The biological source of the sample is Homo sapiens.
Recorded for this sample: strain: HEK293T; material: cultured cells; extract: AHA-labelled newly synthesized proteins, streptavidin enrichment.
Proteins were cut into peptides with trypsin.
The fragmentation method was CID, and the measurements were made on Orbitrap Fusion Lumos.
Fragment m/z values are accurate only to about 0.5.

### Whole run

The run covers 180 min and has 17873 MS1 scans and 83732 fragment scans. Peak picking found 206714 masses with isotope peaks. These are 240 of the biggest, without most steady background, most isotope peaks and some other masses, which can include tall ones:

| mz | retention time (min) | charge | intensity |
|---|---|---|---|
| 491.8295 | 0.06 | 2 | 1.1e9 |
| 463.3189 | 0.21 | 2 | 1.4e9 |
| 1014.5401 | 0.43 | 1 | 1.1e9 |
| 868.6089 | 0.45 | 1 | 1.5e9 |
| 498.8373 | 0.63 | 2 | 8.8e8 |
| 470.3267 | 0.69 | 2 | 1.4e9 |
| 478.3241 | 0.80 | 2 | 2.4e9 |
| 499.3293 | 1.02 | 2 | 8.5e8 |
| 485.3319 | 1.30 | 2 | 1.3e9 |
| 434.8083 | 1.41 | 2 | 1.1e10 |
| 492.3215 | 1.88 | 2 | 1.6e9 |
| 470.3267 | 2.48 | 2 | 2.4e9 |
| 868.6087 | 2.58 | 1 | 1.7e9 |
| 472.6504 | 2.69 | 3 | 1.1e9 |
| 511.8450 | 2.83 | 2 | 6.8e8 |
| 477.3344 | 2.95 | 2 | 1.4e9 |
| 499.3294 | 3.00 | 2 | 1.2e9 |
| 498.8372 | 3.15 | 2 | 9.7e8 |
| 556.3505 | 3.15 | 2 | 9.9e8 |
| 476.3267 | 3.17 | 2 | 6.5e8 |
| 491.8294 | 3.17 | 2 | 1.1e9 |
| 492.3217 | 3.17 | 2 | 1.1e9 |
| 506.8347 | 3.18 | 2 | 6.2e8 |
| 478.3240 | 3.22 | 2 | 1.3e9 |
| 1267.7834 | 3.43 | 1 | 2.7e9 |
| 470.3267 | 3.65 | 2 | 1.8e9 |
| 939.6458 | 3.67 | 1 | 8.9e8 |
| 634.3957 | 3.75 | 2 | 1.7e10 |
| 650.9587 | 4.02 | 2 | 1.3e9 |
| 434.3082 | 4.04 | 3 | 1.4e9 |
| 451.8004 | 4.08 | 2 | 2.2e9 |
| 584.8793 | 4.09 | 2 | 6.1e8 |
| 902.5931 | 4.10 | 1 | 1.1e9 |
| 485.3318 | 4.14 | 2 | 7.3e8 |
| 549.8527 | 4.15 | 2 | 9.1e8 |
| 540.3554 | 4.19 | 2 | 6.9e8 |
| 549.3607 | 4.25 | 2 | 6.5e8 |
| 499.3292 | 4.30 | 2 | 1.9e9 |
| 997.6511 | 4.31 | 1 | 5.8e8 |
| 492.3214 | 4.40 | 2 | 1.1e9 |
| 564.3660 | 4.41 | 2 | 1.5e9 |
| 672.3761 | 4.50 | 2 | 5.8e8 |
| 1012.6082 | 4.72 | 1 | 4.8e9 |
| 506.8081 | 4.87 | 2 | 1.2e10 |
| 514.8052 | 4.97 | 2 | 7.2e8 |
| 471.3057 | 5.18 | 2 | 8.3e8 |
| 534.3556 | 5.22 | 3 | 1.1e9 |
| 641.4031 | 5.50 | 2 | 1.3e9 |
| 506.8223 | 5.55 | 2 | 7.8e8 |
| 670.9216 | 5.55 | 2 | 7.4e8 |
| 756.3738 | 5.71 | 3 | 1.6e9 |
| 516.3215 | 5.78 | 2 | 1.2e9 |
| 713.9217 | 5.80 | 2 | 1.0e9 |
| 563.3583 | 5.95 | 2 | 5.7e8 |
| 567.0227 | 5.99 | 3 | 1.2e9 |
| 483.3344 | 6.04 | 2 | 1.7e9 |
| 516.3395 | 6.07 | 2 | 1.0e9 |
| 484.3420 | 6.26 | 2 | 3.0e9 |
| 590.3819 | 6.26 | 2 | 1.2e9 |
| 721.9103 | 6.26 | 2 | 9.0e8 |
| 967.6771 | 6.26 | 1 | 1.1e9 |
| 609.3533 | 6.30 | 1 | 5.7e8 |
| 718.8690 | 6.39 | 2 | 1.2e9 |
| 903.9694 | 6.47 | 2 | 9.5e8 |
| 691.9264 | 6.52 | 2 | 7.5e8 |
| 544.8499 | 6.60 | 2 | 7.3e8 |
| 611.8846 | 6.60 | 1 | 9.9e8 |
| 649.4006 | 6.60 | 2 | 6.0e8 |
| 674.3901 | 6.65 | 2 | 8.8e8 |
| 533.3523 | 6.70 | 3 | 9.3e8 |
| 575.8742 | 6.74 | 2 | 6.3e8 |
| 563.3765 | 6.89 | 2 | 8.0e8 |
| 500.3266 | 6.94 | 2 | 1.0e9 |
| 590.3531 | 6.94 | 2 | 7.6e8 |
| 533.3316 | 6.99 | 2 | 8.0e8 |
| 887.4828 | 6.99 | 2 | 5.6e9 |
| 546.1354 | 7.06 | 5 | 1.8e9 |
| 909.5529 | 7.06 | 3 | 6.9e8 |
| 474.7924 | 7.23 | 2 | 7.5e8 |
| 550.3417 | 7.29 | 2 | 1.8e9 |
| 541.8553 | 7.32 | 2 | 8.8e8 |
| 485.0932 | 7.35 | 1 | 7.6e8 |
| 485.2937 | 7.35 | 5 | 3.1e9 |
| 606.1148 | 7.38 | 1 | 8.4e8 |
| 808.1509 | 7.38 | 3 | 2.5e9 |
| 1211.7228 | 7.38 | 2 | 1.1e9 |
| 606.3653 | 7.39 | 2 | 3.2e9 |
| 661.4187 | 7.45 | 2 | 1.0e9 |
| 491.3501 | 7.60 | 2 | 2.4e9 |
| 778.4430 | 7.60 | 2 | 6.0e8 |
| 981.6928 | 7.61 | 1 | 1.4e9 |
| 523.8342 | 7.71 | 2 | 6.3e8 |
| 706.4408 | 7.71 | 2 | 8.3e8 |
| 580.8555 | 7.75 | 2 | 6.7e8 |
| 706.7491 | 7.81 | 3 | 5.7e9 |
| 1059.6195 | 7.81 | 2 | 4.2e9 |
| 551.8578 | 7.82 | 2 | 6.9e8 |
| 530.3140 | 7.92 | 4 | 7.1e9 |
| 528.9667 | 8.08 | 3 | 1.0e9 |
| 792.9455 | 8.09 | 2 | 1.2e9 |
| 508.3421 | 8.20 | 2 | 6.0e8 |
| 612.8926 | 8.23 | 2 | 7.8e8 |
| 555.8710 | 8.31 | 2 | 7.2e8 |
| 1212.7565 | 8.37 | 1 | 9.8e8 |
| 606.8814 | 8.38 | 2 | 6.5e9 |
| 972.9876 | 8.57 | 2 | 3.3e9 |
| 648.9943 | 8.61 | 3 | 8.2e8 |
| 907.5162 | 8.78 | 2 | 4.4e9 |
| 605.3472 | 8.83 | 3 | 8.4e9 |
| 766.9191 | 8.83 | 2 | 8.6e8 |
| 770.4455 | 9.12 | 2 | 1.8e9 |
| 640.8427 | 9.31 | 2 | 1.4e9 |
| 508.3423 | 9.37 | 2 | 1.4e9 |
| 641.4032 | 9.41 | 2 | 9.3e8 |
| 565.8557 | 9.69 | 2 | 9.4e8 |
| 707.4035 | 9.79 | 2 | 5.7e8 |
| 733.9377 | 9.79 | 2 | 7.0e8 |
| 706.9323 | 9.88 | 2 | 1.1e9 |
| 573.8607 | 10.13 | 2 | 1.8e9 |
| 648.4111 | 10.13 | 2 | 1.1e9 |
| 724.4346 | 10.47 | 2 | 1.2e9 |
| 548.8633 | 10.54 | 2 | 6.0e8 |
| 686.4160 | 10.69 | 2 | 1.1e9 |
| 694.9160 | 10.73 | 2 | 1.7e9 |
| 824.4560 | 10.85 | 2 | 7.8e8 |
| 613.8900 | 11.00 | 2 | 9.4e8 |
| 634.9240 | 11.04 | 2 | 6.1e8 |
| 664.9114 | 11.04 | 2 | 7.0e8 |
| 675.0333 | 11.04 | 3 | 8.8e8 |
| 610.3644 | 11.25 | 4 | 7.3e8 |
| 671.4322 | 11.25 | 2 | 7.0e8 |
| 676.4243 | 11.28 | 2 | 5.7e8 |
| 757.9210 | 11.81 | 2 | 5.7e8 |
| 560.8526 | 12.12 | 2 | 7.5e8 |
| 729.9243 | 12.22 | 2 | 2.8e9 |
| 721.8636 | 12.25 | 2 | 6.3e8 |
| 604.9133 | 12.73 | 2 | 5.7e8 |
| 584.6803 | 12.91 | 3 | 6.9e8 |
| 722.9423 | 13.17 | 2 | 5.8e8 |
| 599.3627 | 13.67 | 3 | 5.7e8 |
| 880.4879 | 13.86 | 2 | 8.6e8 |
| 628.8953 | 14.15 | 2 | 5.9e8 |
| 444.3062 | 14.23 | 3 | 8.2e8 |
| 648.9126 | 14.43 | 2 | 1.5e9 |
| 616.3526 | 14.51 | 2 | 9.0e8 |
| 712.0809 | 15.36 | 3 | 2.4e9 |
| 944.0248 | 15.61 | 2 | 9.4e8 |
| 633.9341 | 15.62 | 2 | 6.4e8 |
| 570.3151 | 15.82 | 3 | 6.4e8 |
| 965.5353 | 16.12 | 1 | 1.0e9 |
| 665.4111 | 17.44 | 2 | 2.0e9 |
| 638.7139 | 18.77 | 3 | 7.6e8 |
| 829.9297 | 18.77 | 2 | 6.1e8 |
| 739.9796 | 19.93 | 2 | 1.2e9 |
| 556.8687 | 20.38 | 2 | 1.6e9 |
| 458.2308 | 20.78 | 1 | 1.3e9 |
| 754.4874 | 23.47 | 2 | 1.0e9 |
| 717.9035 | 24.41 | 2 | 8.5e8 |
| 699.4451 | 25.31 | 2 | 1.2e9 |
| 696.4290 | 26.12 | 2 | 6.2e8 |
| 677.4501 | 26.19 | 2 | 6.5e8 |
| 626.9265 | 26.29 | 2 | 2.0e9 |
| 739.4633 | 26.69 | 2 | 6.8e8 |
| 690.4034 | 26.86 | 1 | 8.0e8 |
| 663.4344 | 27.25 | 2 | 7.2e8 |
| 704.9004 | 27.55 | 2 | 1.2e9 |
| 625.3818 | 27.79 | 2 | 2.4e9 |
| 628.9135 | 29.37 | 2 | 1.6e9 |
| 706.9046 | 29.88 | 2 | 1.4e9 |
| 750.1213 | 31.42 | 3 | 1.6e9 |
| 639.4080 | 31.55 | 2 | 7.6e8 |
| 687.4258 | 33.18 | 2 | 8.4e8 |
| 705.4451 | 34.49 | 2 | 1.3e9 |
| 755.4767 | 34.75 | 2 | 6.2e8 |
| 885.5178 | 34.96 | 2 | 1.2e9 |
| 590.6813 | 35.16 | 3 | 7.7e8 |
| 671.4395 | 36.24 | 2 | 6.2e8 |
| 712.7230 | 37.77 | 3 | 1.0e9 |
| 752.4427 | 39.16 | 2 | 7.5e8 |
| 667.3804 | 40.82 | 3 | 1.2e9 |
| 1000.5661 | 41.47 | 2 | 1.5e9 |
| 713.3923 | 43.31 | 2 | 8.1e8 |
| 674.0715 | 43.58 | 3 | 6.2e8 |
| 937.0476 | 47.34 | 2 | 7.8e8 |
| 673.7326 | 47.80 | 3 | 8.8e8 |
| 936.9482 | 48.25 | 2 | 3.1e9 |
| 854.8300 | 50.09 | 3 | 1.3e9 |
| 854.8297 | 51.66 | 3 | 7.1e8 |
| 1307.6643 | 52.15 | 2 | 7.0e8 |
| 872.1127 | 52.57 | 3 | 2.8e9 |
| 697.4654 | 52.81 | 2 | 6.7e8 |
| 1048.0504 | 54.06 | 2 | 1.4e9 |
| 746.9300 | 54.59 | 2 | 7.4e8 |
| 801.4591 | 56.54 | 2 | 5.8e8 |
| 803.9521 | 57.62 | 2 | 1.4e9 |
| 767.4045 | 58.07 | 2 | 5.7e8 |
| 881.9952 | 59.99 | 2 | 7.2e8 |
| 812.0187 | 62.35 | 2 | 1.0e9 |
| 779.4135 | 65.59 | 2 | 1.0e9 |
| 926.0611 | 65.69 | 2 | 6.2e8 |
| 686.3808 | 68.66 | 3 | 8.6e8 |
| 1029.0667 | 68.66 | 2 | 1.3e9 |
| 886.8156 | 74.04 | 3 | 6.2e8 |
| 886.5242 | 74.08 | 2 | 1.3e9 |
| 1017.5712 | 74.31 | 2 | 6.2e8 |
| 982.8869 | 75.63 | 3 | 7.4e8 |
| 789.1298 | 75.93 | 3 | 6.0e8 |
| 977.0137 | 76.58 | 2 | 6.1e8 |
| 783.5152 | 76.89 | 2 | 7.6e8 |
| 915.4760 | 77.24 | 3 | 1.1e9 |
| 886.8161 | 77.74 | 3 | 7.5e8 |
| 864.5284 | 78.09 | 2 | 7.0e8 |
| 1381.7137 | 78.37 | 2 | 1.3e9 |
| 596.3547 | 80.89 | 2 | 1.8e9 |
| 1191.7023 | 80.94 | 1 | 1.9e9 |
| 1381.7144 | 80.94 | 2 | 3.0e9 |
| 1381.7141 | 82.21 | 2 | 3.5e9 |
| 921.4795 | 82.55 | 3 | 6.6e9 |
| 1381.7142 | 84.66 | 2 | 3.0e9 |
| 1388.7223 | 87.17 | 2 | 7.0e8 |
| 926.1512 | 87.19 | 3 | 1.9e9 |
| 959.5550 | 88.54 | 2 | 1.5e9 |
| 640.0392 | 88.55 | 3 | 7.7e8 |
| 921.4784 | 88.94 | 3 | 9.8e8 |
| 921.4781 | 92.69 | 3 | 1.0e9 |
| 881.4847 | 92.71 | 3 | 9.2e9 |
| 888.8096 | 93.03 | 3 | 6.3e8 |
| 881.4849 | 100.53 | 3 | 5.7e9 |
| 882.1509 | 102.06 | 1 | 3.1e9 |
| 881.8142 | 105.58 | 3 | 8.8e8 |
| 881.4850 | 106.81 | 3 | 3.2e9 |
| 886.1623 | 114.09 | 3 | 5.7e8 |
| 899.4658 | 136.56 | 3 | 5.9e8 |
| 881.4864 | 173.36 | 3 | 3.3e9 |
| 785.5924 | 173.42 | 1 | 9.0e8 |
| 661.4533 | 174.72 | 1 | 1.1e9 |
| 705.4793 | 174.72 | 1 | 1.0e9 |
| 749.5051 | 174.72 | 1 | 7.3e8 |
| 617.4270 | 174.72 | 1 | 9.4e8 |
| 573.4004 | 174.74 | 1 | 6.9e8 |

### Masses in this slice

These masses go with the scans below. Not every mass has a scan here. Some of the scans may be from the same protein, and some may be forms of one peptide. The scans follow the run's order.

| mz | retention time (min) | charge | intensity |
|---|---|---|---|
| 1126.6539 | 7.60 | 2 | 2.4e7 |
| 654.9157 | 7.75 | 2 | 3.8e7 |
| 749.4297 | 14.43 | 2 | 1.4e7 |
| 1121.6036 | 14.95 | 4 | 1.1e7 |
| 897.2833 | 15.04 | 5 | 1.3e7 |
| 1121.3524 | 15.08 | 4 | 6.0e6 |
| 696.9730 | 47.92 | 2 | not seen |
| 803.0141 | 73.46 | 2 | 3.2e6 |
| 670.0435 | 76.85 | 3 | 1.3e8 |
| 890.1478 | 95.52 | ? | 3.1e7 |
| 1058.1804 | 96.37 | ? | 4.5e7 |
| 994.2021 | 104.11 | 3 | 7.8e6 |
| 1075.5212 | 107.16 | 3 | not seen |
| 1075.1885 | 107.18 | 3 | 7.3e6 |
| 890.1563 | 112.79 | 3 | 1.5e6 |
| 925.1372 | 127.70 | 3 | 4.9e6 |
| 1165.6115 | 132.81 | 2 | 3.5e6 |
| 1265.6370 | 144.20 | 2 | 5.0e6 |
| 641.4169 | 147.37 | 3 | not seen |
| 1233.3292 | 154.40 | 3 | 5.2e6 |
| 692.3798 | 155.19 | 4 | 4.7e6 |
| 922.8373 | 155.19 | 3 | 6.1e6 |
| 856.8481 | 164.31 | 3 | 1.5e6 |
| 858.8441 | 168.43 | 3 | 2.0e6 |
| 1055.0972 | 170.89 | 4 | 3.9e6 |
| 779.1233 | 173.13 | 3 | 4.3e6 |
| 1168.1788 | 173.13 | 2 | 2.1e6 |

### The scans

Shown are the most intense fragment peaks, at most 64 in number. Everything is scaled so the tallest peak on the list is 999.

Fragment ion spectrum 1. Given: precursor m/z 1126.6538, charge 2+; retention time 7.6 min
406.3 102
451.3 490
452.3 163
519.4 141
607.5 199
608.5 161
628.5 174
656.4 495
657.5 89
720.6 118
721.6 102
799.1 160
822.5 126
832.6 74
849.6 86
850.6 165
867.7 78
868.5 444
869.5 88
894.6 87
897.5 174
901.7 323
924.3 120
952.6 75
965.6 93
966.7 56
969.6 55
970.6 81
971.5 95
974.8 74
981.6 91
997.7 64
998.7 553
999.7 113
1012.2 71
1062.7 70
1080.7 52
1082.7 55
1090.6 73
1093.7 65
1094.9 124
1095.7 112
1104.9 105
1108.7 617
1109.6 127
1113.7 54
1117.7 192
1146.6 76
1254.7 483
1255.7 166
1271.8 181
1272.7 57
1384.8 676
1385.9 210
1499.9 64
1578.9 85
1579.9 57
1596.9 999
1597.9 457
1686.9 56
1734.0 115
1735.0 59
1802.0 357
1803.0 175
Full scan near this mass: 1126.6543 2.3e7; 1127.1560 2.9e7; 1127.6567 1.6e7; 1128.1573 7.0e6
Shortlist:
  (tmtpro)-TLHPDLGTDK(tmtpro)DK(tmtpro) (99%)
Marked peaks: 451.3 = y1+ +K(tmtpro), 998.7 = y3+ +K(tmtpro)D, 1113.7 = y4+ +D, 1271.8 = y6+ +GT, 1384.8 = y7+ +L, 1499.9 = y8+ +D, 1596.9 = y9+ +P, 799.1 = y9++, 1734.0 = y10+ +H, 867.7 = y10++, 924.3 = y11++ +L, 406.3 = b1+ +(tmtpro)-T, 519.4 = b2+ +L, 656.4 = b3+ +H, 868.5 = b5+ +PD, 1254.7 = b9+, 1686.9 = b10+ +K(tmtpro), 1802.0 = b11+ +D, 901.7 = b11++, 1578.9 = y9-H2O+, 850.6 = b5-H2O+, 628.5 = a3+, 981.6 = b6+ or y3-NH3+, 1117.7 = parent-H2O++, 452.3 = y1+ isotope, 657.5 = b3+ isotope, 869.5 = b5+ isotope, 999.7 = y3+ isotope, 1255.7 = b9+ isotope, 1272.7 = y6+ isotope, 1385.9 = y7+ isotope, 1597.9 = y9+ isotope, 1735.0 = y10+ isotope, 1803.0 = b11+ isotope

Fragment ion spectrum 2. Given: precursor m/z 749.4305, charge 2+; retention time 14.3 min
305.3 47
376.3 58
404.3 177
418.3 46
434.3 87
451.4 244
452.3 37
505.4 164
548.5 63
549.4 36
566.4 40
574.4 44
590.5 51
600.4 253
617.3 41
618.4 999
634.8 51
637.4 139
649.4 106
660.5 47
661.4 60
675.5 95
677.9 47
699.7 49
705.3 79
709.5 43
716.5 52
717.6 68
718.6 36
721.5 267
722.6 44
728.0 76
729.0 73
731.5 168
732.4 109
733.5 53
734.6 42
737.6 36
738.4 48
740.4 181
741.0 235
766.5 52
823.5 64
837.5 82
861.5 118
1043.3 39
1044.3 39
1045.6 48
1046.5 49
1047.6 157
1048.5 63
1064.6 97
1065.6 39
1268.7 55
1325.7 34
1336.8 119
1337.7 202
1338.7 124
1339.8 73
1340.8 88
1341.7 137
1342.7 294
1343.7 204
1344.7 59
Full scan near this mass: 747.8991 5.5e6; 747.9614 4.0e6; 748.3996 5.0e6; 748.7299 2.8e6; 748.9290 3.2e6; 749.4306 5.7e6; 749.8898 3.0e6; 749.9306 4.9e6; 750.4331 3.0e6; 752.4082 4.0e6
Shortlist:
  (tmtpro)-ENIAEWK(tmtpro) (80%)
  (tmtpro)-EAGIAWDK(tmtpro) (15%)
Marked peaks under the best match: 451.4 = y1+ +K(tmtpro), 637.4 = y2+ +W, 766.5 = y3+ +E, 837.5 = y4+ +A, 1064.6 = y6+ +NI, 434.3 = b1+ +(tmtpro)-E, 548.5 = b2+ +N, 661.4 = b3+ +I, 861.5 = b5+ +AE, 1047.6 = b6+ +W, 740.4 = parent-H2O++, 452.3 = y1+ isotope, 1048.5 = b6+ isotope, 1065.6 = y6+ isotope

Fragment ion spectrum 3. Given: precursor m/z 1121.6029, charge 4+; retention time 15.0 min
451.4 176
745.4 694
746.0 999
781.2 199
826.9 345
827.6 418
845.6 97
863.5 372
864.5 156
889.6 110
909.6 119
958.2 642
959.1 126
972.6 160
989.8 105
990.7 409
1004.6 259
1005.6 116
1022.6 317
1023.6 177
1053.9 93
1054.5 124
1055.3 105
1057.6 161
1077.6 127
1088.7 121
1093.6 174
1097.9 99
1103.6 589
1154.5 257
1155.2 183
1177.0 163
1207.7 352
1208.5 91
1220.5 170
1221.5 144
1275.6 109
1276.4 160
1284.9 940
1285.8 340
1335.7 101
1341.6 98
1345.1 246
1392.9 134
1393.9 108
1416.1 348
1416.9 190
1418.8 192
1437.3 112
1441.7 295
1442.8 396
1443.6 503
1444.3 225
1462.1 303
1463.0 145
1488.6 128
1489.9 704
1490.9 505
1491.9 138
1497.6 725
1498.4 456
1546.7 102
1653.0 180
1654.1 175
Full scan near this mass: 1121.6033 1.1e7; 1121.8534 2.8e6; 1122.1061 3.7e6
Shortlist:
  (tmtpro)-EEASTSLPTK(tmtpro)PTQ(deam)GASSASEPQEAPPK(tmtpro)PAEDK(tmtpro) (65%)
  (tmtpro)-EEASTSLPTK(tmtpro)PTQGASSASEPQEAPPK(tmtpro)PAEDK(tmtpro) isolated at M+1 (10%)
  none of these (25%)
Marked peaks under the best match: 451.4 = y1+ +K(tmtpro), 863.5 = y5+, 1392.9 = y7+ +PK(tmtpro), 1489.9 = y8+ +P, 745.4 = y8++, 781.2 = y9++ +A, 958.2 = y12++ +PQE, 1416.1 = y22++, 1088.7 = y23+++ +K(tmtpro), 1022.6 = b7+, 1653.0 = b10+ +PTK(tmtpro), 826.9 = b10++, 990.7 = b13++ +PTQ(deam), 1054.5 = b15++ +GA, 1177.0 = b18++ +SSA, 1284.9 = b20++ +SE, 1462.1 = b23++ +PQE, 1497.6 = b24++ +A, 1546.7 = b25++ +P, 1207.7 = b27+++ +PK(tmtpro), 1004.6 = b7-H2O+, 1276.4 = b20-H2O++, 845.6 = y10++ or y5-H2O+, 909.6 = b6+ or y11++, 1220.5 = b9+ or b19++, 864.5 = y5+ isotope, 1005.6 = b7-H2O+ isotope, 1023.6 = b7+ isotope, 1393.9 = y7+ isotope, 1490.9 = y8+ isotope, 1654.1 = b10+ isotope

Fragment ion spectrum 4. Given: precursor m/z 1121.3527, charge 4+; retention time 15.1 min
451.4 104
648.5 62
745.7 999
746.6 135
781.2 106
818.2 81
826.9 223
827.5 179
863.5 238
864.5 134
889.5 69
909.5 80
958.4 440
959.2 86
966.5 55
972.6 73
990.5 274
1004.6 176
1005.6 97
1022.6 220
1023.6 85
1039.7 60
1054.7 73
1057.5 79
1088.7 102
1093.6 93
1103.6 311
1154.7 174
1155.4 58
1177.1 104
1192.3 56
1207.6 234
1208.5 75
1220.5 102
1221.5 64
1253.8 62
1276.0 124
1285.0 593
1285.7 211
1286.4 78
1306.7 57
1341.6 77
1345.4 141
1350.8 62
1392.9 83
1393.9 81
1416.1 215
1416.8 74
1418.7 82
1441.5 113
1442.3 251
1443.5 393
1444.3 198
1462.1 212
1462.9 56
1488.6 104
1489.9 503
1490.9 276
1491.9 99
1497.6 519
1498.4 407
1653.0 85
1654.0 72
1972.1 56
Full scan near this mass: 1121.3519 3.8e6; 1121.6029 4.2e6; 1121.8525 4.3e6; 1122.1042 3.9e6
Shortlist:
  (tmtpro)-EEASTSLPTK(tmtpro)PTQGASSASEPQEAPPK(tmtpro)PAEDK(tmtpro) (99%)
Marked peaks: 451.4 = y1+ +K(tmtpro), 863.5 = y5+, 648.5 = y6++ +K(tmtpro), 1392.9 = y7+ +P, 1489.9 = y8+ +P, 745.7 = y8++, 781.2 = y9++ +A, 958.4 = y12++ +PQE, 1416.1 = y22++, 1154.7 = y25+++ +PTK(tmtpro), 1192.3 = y26+++ +L, 909.5 = b6+, 1022.6 = b7+ +L, 1653.0 = b10+ +PTK(tmtpro), 826.9 = b10++, 990.5 = b13++ +PTQ, 1177.1 = b18++, 1285.0 = b20++ +SE, 1462.1 = b23++ +PQE, 1497.6 = b24++ +A, 1207.6 = b27+++ +PPK(tmtpro), 1306.7 = b30+++ +PAE, 1004.6 = b7-H2O+, 1276.0 = b20-H2O++, 1488.6 = b24-H2O++, 1088.7 = b16-H2O++ or y23+++, 1220.5 = b19++ or b9+, 864.5 = y5+ isotope, 1005.6 = b7-H2O+ isotope, 1023.6 = b7+ isotope, 1393.9 = y7+ isotope, 1490.9 = y8+ isotope, 1654.0 = b10+ isotope

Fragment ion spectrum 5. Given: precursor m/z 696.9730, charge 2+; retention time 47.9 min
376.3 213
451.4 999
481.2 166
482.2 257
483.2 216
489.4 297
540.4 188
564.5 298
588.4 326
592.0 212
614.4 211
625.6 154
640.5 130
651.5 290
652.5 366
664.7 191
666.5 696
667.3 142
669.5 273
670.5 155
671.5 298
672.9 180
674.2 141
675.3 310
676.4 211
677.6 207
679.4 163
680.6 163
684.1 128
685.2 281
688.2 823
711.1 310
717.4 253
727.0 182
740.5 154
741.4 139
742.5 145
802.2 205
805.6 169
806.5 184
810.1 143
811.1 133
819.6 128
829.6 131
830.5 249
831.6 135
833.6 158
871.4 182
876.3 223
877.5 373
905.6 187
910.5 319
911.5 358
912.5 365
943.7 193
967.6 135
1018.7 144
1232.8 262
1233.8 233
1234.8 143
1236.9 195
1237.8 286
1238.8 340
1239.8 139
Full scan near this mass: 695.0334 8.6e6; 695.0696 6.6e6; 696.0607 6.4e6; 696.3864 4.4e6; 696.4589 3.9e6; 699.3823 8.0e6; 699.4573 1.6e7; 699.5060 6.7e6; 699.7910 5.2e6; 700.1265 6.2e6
Shortlist:
  (tmtpro)-ALVLQLK(tmtpro) (50%)
  (tmtpro)-VLAIQLK(tmtpro) (40%)
Marked peaks under the best match: 451.4 = y1+ +K(tmtpro), 564.5 = y2+ +L, 805.6 = y4+ +LQ, 376.3 = b1+ +(tmtpro)-A, 489.4 = b2+ +L, 588.4 = b3+ +V, 829.6 = b5+ +LQ, 688.2 = parent-H2O++

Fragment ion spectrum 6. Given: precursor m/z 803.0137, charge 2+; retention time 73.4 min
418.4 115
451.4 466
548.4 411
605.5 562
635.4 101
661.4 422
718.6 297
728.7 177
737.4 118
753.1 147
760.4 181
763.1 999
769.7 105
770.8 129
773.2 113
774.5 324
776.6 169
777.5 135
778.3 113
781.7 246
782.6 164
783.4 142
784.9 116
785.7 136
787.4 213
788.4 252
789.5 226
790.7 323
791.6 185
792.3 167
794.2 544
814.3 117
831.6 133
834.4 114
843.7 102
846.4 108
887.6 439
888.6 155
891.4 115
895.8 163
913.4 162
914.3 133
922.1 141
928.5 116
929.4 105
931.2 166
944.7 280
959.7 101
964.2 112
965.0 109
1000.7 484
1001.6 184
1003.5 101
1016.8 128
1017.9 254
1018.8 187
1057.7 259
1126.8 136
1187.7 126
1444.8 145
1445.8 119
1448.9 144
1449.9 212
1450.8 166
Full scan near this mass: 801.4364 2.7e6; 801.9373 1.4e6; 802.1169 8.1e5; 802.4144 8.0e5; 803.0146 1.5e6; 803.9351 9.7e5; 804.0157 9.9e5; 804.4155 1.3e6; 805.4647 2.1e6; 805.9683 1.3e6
Shortlist:
  (tmtpro)-LQDLLLGPK(tmtpro) (99%)
Marked peaks: 451.4 = y1+ +K(tmtpro), 548.4 = y2+ +P, 605.5 = y3+ +G, 718.6 = y4+ +L, 831.6 = y5+ +L, 944.7 = y6+ +L, 1187.7 = y8+ +QD, 418.4 = b1+ +(tmtpro)-L, 661.4 = b3+ +QD, 774.5 = b4+ +L, 887.6 = b5+ +L, 1000.7 = b6+ +L, 1057.7 = b7+ +G, 794.2 = parent-H2O++, 888.6 = b5+ isotope, 1001.6 = b6+ isotope

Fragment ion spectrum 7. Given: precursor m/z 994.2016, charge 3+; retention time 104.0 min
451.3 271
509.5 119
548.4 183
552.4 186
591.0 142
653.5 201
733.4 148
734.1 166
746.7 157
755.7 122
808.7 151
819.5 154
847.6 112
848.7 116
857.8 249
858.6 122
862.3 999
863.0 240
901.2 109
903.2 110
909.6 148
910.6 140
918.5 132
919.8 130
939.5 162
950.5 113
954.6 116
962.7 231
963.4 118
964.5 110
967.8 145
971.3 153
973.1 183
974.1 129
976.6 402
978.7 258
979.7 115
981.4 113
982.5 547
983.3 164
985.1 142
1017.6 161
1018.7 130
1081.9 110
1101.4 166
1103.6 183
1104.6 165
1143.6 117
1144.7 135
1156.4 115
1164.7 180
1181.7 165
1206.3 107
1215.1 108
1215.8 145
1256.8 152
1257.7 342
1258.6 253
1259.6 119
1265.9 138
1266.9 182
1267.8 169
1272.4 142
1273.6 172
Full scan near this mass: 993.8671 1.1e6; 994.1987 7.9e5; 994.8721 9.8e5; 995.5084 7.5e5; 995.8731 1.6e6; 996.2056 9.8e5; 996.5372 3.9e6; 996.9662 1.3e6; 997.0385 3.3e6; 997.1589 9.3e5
Shortlist:
  (tmtpro)-DSAAAVVVYDITNVN(deam)SFQQTTK(tmtpro) (30%)
  (tmtpro)-DSAAAVVVYDITN(deam)VNSFQQTTK(tmtpro) (25%)
  (tmtpro)-DSAAAVVVYDITNVNSFQQ(deam)TTK(tmtpro) (15%)
  (tmtpro)-DSAAAVVVYDITNVNSFQ(deam)QTTK(tmtpro) (10%)
  none of these (20%)
Marked peaks under the best match: 451.3 = y1+ +K(tmtpro), 552.4 = y2+ +T, 653.5 = y3+ +T, 909.6 = y5+ +QQ, 1143.6 = y7+ +SF, 901.2 = y13++, 982.5 = y14++ +Y, 1081.9 = y16++ +VV, 819.5 = b6+, 918.5 = b7+ +V, 1017.6 = b8+ +V, 755.7 = b12++, 862.3 = b14++ +NV, 1164.7 = b19++, 1215.1 = b20++ +T, 1265.9 = b21++ +T, 1018.7 = b8+ isotope

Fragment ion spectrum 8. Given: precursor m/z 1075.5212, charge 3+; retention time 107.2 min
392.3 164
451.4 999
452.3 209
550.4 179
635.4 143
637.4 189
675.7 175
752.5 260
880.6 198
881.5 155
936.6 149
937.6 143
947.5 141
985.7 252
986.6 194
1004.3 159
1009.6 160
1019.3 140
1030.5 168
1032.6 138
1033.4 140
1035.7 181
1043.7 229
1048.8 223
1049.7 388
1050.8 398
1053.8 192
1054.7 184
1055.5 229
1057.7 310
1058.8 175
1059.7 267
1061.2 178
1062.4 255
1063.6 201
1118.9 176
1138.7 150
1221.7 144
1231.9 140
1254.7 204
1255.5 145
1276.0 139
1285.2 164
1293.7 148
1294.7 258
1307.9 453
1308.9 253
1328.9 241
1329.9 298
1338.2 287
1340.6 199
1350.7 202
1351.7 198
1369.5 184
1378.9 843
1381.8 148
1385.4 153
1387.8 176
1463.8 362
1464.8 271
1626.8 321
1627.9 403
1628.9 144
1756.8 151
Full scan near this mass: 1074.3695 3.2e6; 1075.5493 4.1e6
Shortlist:
  (tmtpro)-SPWNFLGDELYEQ(deam)SDEEQDSVK(tmtpro) (60%)
  (tmtpro)-SPWNFLGDELYEQSDEEQDSVK(tmtpro) isolated at M+1 (20%)
  (tmtpro)-SPWN(deam)FLGDELYEQSDEEQDSVK(tmtpro) (10%)
  none of these (10%)
Marked peaks under the best match: 451.4 = y1+ +K(tmtpro), 550.4 = y2+ +V, 637.4 = y3+ +S, 752.5 = y4+ +D, 880.6 = y5+ +Q, 1009.6 = y6+ +E, 1138.7 = y7+ +E, 1340.6 = y9+ +SD, 1276.0 = y19++, 392.3 = b1+ +(tmtpro)-S, 936.6 = b5+, 1049.7 = b6+ +L, 1221.7 = b8+ +GD, 1350.7 = b9+ +E, 1463.8 = b10+ +L, 1626.8 = b11+ +Y, 1294.7 = b19++, 1338.2 = b20++ +S, 1387.8 = b21++ +V, 1032.6 = b6-NH3+, 1378.9 = b21-H2O++, 452.3 = y1+ isotope, 1351.7 = b9+ isotope, 1464.8 = b10+ isotope, 1627.9 = b11+ isotope

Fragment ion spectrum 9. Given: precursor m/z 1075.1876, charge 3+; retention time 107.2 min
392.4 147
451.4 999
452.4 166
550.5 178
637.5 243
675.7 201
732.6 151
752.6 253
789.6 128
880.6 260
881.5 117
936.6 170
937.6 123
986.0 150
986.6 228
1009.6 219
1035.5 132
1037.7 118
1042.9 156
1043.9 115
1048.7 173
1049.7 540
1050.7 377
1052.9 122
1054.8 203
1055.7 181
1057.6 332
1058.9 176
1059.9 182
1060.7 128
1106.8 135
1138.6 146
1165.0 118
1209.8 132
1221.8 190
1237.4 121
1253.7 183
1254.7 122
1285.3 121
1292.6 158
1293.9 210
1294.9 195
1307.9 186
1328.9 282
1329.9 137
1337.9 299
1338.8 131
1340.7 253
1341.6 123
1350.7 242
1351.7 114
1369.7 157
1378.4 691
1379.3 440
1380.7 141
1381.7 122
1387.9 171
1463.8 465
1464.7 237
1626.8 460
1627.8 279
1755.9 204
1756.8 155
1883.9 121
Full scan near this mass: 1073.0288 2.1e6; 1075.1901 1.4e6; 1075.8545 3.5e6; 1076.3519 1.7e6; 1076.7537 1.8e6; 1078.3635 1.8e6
Shortlist:
  (tmtpro)-SPWNFLGDELYEQSDEEQDSVK(tmtpro) (99%)
Marked peaks: 451.4 = y1+ +K(tmtpro), 550.5 = y2+ +V, 637.5 = y3+ +S, 752.6 = y4+ +D, 880.6 = y5+ +Q, 1009.6 = y6+ +E, 1138.6 = y7+ +E, 1253.7 = y8+ +D, 1340.7 = y9+ +S, 1059.9 = y15++, 392.4 = b1+ +(tmtpro)-S, 789.6 = b4+ +PWN, 936.6 = b5+ +F, 1049.7 = b6+ +L, 1106.8 = b7+ +G, 1221.8 = b8+ +D, 1350.7 = b9+ +E, 1463.8 = b10+ +L, 732.6 = b10++, 1626.8 = b11+ +Y, 1755.9 = b12+ +E, 1883.9 = b13+ +Q, 986.0 = b14++ +S, 1337.9 = b20++, 1285.3 = b19-H2O++, 1328.9 = b20-H2O++, 1378.4 = b21-H2O++, 452.4 = y1+ isotope, 881.5 = y5+ isotope, 1050.7 = b6+ isotope, 1254.7 = y8+ isotope, 1341.6 = y9+ isotope, 1351.7 = b9+ isotope, 1464.7 = b10+ isotope, 1627.8 = b11+ isotope, 1756.8 = b12+ isotope

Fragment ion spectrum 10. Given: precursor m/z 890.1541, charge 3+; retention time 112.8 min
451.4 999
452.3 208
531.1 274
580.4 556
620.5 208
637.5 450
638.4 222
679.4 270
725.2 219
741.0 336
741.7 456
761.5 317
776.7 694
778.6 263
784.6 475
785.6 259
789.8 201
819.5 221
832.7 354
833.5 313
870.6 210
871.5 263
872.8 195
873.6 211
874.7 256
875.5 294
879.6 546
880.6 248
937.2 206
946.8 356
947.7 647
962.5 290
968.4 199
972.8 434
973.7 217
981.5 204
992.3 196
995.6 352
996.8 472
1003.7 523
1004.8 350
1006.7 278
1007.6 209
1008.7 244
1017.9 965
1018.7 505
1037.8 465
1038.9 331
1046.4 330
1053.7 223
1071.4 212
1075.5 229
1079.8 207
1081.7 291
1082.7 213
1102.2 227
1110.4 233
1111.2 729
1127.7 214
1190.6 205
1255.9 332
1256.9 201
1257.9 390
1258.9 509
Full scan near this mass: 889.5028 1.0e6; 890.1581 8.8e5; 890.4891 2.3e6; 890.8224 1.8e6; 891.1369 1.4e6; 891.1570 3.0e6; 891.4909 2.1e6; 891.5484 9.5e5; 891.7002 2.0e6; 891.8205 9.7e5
Shortlist: not identified

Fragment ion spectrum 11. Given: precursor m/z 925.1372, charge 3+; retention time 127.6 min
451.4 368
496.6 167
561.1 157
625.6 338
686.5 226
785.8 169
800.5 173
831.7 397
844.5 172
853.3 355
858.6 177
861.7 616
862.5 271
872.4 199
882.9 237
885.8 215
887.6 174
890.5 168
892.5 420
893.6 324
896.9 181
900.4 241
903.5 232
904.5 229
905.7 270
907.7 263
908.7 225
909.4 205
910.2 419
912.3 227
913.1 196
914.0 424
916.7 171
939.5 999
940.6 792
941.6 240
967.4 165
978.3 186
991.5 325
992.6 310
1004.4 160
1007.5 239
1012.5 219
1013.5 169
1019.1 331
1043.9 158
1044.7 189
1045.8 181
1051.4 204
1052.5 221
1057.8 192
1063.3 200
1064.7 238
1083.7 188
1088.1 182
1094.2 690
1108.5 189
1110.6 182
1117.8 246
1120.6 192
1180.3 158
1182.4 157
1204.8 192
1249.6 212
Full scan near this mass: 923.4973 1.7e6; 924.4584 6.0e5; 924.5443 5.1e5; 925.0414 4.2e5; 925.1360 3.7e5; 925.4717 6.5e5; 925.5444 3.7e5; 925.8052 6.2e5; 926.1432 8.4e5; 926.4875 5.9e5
Shortlist:
  (tmtpro)-ETIEDVEEMLNNLPGVTSVHSR (90%)
Marked peaks: 686.5 = y6+, 939.5 = y9+ +PGV, 1052.5 = y10+ +L, 892.5 = b5+, 991.5 = b6+ +V, 1120.6 = b7+ +E, 1249.6 = b8+ +E, 861.7 = b12++, 1044.7 = b16++

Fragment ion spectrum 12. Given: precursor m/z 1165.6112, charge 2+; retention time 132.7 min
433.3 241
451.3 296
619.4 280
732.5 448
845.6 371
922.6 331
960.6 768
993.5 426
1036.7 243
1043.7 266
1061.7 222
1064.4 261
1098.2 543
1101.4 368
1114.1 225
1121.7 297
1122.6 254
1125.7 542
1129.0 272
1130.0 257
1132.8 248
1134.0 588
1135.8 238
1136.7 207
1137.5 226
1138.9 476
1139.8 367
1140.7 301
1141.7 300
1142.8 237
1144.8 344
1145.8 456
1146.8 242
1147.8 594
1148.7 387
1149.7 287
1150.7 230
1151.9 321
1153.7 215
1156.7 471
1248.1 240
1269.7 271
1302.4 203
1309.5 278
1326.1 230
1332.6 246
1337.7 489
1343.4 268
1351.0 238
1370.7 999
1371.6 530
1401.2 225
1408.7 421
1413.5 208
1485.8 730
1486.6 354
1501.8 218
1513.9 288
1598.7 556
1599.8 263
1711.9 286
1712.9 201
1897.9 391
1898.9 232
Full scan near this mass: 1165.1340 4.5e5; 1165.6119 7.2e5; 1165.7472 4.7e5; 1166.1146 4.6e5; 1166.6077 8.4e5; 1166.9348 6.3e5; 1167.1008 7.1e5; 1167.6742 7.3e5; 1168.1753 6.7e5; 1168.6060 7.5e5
Shortlist:
  (tmtpro)-QWLIDTLYAFNSGNVER (99%)
Marked peaks: 922.6 = y8+, 993.5 = y9+ +A, 1269.7 = y11+ +LY, 1370.7 = y12+ +T, 1485.8 = y13+ +D, 1598.7 = y14+ +I, 1711.9 = y15+ +L, 1897.9 = y16+ +W, 433.3 = b1+ +(tmtpro)-Q, 619.4 = b2+ +W, 732.5 = b3+ +L, 845.6 = b4+ +I, 960.6 = b5+ +D, 1061.7 = b6+ +T, 1337.7 = b8+ +LY, 1408.7 = b9+ +A, 1043.7 = b6-H2O+, 1371.6 = y12+ isotope, 1486.6 = y13+ isotope, 1599.8 = y14+ isotope, 1712.9 = y15+ isotope, 1898.9 = y16+ isotope

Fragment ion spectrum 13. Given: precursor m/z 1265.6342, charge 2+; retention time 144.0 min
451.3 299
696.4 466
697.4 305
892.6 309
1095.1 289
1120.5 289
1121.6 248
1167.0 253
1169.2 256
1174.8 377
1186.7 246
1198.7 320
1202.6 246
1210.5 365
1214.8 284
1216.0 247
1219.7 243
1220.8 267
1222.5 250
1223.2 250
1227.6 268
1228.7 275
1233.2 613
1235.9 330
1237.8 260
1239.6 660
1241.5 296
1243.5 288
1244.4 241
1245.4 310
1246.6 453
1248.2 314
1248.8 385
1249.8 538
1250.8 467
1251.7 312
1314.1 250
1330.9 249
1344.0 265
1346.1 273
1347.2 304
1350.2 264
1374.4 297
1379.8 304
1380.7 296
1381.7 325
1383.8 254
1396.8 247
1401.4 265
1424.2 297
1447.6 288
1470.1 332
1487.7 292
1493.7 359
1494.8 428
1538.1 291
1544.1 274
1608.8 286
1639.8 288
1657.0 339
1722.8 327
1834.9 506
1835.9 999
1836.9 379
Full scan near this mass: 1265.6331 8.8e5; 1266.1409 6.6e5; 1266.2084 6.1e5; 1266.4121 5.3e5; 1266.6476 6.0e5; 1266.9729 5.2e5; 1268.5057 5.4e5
Relative to scan 11, the neutral mass is about 243.14 Da lighter. Shared peaks include that scan's b5+, b7+ and b8+. Shifted by that mass: scan 11's y9+ to 696.4 (y7+ here).
Shortlist:
  (tmtpro)-ETIEDVEEMLNNLPGVTSVH (70%)
  none of these (30%)
Marked peaks: 696.4 = y7+, 892.6 = b5+, 1120.5 = b7+ +VE, 1249.8 = b8+ +E, 1493.7 = b10+ +ML, 1834.9 = b13+ +NNL, 1121.6 = b7+ isotope, 1250.8 = b8+ isotope

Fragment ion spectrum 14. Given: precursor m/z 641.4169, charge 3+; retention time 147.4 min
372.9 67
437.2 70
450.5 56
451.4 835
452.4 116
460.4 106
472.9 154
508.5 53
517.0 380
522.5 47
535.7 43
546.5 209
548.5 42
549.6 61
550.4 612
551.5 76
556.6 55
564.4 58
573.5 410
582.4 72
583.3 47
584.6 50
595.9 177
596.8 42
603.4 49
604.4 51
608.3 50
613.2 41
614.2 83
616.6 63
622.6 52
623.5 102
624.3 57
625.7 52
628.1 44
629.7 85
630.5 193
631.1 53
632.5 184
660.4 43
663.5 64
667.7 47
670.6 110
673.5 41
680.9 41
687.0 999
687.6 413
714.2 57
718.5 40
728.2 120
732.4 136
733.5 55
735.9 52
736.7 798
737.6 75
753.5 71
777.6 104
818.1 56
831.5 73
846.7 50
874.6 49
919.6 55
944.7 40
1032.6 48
Shortlist:
  (tmtpro)-FGSPIIILNLVK(tmtpro) (99%)
Marked peaks: 451.4 = y1+ +K(tmtpro), 550.4 = y2+ +V, 663.5 = y3+ +L, 777.6 = y4+ +N, 919.6 = b6+, 460.4 = b6++, 1032.6 = b7+ +I, 517.0 = b7++, 573.5 = b8++ +L, 630.5 = b9++ +N, 687.0 = b10++ +L, 736.7 = b11++ +V, 551.5 = y2+ isotope

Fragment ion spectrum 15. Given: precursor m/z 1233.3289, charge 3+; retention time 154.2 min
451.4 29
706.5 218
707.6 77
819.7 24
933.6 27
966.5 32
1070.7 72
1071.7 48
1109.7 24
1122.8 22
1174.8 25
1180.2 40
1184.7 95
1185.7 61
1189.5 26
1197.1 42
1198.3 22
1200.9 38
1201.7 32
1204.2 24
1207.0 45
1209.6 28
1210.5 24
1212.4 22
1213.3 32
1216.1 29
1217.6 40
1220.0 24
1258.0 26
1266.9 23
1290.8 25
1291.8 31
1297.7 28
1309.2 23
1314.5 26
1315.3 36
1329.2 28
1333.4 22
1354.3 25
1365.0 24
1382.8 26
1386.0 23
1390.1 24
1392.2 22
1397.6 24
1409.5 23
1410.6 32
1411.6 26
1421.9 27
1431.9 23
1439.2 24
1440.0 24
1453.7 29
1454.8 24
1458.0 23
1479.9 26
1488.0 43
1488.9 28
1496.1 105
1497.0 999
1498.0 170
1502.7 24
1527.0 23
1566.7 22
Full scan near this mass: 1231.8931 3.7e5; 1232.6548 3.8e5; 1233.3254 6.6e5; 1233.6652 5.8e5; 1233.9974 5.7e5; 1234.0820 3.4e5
Shortlist:
  (tmtpro)-VYGSFLVNPESGYNVSLLYDLENLPASK(tmtpro) isolated at M+1 (60%)
  (tmtpro)-VYGSFLVNPESGYN(deam)VSLLYDLENLPASK(tmtpro) (20%)
  (tmtpro)-VYGSFLVN(deam)PESGYNVSLLYDLENLPASK(tmtpro) (5%)
  none of these (15%)
Marked peaks under the best match: 451.4 = y1+ +K(tmtpro), 706.5 = y4+ +PAS, 819.7 = y5+ +L, 1290.8 = y9+, 1453.7 = y10+ +Y, 1070.7 = b7+, 1184.7 = b8+ +N, 1204.2 = b19++, 1496.1 = b24++, 1479.9 = b11-H2O+, 707.6 = y4+ isotope, 1071.7 = b7+ isotope, 1185.7 = b8+ isotope, 1454.8 = y10+ isotope

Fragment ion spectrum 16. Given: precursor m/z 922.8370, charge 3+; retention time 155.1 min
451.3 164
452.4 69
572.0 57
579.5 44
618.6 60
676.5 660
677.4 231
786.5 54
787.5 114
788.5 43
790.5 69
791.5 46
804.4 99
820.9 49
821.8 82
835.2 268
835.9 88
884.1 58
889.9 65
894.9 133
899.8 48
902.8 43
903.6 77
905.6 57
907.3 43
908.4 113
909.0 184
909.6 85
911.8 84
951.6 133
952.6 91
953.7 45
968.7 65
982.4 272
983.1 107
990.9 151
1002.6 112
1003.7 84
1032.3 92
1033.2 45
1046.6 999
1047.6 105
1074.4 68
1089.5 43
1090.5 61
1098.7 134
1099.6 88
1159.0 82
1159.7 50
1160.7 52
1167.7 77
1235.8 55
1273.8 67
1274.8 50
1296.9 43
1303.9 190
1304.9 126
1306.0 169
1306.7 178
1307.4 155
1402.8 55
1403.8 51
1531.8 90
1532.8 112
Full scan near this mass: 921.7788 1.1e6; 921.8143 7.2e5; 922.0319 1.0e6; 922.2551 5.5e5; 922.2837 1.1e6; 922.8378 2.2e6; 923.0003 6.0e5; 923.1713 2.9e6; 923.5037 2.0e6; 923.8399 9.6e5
Shortlist:
  (tmtpro)-ELNELVSAIEEHFFQPQK(tmtpro) (99%)
Marked peaks: 451.3 = y1+ +K(tmtpro), 579.5 = y2+ +Q, 676.5 = y3+ +P, 951.6 = y5+ +FQ, 1098.7 = y6+ +F, 1235.8 = y7+ +H, 618.6 = y7++, 790.5 = b4+, 903.6 = b5+ +L, 1002.6 = b6+ +V, 1089.5 = b7+ +S, 1160.7 = b8+ +A, 1273.8 = b9+ +I, 1402.8 = b10+ +E, 1531.8 = b11+ +E, 835.2 = b12++ +H, 908.4 = b13++ +F, 982.4 = b14++ +F, 786.5 = y4-H2O+, 787.5 = y4-NH3+, 1159.0 = b17++ or y17-NH3++, 452.4 = y1+ isotope, 677.4 = y3+ isotope, 788.5 = y4-NH3+ isotope, 791.5 = b4+ isotope, 952.6 = y5+ isotope, 1003.7 = b6+ isotope, 1099.6 = y6+ isotope, 1274.8 = b9+ isotope, 1403.8 = b10+ isotope

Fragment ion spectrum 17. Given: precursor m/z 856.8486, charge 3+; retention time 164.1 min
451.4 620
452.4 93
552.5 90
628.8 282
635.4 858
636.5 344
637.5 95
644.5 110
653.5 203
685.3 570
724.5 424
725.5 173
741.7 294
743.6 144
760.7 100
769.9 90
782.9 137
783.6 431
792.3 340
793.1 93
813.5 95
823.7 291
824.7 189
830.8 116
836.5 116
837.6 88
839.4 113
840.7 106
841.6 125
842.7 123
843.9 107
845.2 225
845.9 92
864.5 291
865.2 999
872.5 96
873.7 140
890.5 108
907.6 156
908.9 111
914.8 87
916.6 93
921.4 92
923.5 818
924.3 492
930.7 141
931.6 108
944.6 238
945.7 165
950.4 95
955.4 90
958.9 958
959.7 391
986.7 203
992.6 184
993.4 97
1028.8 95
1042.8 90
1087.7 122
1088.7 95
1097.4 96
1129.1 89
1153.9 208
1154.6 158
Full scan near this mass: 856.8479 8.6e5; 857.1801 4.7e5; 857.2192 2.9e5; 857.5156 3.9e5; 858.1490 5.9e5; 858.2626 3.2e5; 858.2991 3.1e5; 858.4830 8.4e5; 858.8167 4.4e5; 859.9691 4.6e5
Shortlist:
  (tmtpro)-LLIVSNPVDILTYVAW(ox)K(tmtpro) (70%)
  none of these (30%)
Marked peaks: 451.4 = y1+ +K(tmtpro), 653.5 = y2+ +W(ox), 724.5 = y3+ +A, 823.7 = y4+ +V, 986.7 = y5+ +Y, 1087.7 = y6+ +T, 644.5 = b3+ +(tmtpro)-LLI, 743.6 = b4+ +V, 944.6 = b6+ +SN, 685.3 = b10++, 741.7 = b11++ +L, 792.3 = b12++ +T, 873.7 = b13++ +Y, 923.5 = b14++ +V, 958.9 = b15++ +A, 635.4 = y2-H2O+, 452.4 = y1+ isotope, 636.5 = y2-H2O+ isotope, 824.7 = y4+ isotope, 945.7 = b6+ isotope, 1088.7 = y6+ isotope

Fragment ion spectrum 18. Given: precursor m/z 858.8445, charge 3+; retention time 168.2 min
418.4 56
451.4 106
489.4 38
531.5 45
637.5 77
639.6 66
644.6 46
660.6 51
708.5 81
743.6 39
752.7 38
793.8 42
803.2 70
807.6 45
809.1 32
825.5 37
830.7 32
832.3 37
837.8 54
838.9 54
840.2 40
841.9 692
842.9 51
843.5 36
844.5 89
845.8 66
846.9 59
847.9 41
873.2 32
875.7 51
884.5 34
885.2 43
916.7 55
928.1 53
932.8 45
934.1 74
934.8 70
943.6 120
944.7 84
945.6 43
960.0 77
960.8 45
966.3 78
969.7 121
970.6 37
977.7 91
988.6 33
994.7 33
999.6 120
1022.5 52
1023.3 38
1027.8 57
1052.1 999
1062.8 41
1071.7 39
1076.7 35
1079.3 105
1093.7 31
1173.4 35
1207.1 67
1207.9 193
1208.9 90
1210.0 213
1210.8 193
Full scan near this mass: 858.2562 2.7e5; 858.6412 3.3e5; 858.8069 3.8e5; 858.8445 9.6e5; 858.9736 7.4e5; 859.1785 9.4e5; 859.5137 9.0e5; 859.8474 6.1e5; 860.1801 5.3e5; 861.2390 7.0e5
Shortlist: no confident match

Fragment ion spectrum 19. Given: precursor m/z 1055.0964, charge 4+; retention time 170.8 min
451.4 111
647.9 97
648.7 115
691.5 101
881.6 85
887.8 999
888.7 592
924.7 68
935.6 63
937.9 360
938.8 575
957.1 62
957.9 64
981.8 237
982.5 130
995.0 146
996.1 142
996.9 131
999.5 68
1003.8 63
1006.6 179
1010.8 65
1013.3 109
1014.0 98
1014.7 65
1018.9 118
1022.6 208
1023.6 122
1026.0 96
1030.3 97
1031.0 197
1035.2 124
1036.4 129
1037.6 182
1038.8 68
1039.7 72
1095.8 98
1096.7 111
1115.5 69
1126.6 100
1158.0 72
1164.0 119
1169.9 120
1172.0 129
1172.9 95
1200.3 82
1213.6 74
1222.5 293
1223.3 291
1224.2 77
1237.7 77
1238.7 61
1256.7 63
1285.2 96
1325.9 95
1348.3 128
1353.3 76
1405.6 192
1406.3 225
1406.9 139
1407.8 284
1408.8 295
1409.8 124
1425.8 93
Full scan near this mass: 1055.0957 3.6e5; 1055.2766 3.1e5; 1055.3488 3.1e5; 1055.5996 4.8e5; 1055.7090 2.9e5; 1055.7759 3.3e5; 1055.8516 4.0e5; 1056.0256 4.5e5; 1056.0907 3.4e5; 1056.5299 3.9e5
Shortlist:
  (tmtpro)-LAATTFISQGIPVYLFSDITPTPFVPFTVSHLK(tmtpro) isolated at M+1 (75%)
  none of these (25%)
Marked peaks: 451.4 = y1+ +K(tmtpro), 1095.8 = y17++, 1405.6 = y22++, 1022.6 = b7+, 1237.7 = b9+ +SQ, 1407.8 = b11+ +GI, 1014.0 = b16++, 1115.5 = b18++ +SD, 1172.0 = b19++ +I, 1222.5 = b20++ +T, 881.6 = a6+, 887.8 = y5+ or y13++, 1023.6 = b7+ isotope, 1238.7 = b9+ isotope, 1408.8 = b11+ isotope

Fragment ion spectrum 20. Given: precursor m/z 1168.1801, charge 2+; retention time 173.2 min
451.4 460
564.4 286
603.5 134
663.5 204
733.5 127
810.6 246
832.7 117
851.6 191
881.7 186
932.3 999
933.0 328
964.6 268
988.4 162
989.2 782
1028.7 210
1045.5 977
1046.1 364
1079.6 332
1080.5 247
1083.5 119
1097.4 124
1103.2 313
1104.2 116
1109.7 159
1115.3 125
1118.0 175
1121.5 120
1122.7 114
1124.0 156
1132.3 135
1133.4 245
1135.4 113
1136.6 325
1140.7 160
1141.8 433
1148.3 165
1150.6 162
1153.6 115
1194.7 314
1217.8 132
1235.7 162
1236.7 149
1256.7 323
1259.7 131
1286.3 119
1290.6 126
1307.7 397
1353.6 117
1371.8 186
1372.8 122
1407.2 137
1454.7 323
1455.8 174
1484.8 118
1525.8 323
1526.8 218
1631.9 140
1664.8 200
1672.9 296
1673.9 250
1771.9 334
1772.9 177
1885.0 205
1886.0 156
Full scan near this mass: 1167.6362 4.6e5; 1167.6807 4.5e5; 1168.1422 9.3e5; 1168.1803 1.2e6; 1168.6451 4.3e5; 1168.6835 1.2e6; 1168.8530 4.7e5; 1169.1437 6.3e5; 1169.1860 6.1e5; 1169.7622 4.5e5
Shortlist:
  (tmtpro)-ALNTFIDDLFAFVIK(tmtpro) (99%)
Marked peaks: 451.4 = y1+ +K(tmtpro), 564.4 = y2+ +I, 663.5 = y3+ +V, 810.6 = y4+ +F, 881.7 = y5+ +A, 1028.7 = y6+ +F, 1141.8 = y7+ +L, 1256.7 = y8+ +D, 1371.8 = y9+ +D, 1484.8 = y10+ +I, 1631.9 = y11+ +F, 603.5 = b3+ +(tmtpro)-ALN, 851.6 = b5+ +TF, 964.6 = b6+ +I, 1079.6 = b7+ +D, 1194.7 = b8+ +D, 1307.7 = b9+ +L, 1454.7 = b10+ +F, 1525.8 = b11+ +A, 1672.9 = b12+ +F, 1771.9 = b13+ +V, 1885.0 = b14+ +I, 1290.6 = b9-NH3+, 1080.5 = b7+ isotope, 1372.8 = y9+ isotope, 1455.8 = b10+ isotope, 1526.8 = b11+ isotope, 1673.9 = b12+ isotope, 1772.9 = b13+ isotope, 1886.0 = b14+ isotope

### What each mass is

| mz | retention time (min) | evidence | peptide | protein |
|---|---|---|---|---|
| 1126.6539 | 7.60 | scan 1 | (tmtpro)-TLHPDLGTDK(tmtpro)DK(tmtpro) | LDHA |
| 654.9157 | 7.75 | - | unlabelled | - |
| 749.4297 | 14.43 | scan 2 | (tmtpro)-ENIAEWK(tmtpro) (uncertain) | - |
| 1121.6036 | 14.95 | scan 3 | (tmtpro)-EEASTSLPTK(tmtpro)PTQ(deam)GASSASEPQEAPPK(tmtpro)PAEDK(tmtpro) (uncertain) | CLPTM1, if the peptide is right |
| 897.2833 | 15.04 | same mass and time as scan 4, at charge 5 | (tmtpro)-EEASTSLPTK(tmtpro)PTQGASSASEPQEAPPK(tmtpro)PAEDK(tmtpro) | CLPTM1 |
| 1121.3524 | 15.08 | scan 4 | (tmtpro)-EEASTSLPTK(tmtpro)PTQGASSASEPQEAPPK(tmtpro)PAEDK(tmtpro) | CLPTM1 |
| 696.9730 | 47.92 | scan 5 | (tmtpro)-ALVLQLK(tmtpro) (only a guess) | PHKA1, if the peptide is right |
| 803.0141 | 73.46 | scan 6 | (tmtpro)-LQDLLLGPK(tmtpro) | INTS1 |
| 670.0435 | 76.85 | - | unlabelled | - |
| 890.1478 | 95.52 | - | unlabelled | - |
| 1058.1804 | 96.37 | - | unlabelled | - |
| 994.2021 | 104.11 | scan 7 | (tmtpro)-DSAAAVVVYDITNVN(deam)SFQQTTK(tmtpro) (only a guess) | a variant or close relative of RAB6A, if the peptide is right |
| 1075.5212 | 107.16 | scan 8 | (tmtpro)-SPWNFLGDELYEQ(deam)SDEEQDSVK(tmtpro) (modification uncertain) | CLPTM1 |
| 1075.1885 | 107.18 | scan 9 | (tmtpro)-SPWNFLGDELYEQSDEEQDSVK(tmtpro) | CLPTM1 |
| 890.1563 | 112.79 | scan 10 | unlabelled | - |
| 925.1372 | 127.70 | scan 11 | (tmtpro)-ETIEDVEEMLNNLPGVTSVHSR | PSMD13 |
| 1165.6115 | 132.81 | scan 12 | (tmtpro)-QWLIDTLYAFNSGNVER | PSMD13 |
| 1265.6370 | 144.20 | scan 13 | (tmtpro)-ETIEDVEEMLNNLPGVTSVH (uncertain) | PSMD13, if the peptide is right |
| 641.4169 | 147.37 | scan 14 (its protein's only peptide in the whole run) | (tmtpro)-FGSPIIILNLVK(tmtpro) | FIG4 (rests on one peptide) |
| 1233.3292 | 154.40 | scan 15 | (tmtpro)-VYGSFLVNPESGYNVSLLYDLENLPASK(tmtpro) isolated at M+1 (modification uncertain) | ARPC2 |
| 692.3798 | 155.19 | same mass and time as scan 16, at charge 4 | (tmtpro)-ELNELVSAIEEHFFQPQK(tmtpro) | PGM2 |
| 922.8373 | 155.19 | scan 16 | (tmtpro)-ELNELVSAIEEHFFQPQK(tmtpro) | PGM2 |
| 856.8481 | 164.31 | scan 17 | (tmtpro)-LLIVSNPVDILTYVAW(ox)K(tmtpro) (uncertain) | LDHA (or a close relative), if the peptide is right |
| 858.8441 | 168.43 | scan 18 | unlabelled | - |
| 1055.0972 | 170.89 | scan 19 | (tmtpro)-LAATTFISQGIPVYLFSDITPTPFVPFTVSHLK(tmtpro) isolated at M+1 (uncertain) | PGM2, if the peptide is right |
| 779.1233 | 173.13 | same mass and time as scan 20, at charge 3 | (tmtpro)-ALNTFIDDLFAFVIK(tmtpro) | CLPTM1 |
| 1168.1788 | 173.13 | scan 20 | (tmtpro)-ALNTFIDDLFAFVIK(tmtpro) | CLPTM1 |

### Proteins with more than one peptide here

- Scans 4, 8, 9 and 20: 3 peptides of Putative lipid scramblase CLPTM1 (CLPTM1, O96005). These scans cover residues 325-346, 548-562 and 635-666 of its 669 residues. Scan 3 may belong here too.
- Scans 11 and 12: 2 peptides of 26S proteasome non-ATPase regulatory subunit 13 (PSMD13, Q9UNM6). These scans cover residues 133-154 and 231-247 of its 376 residues. Scan 13 may belong here too.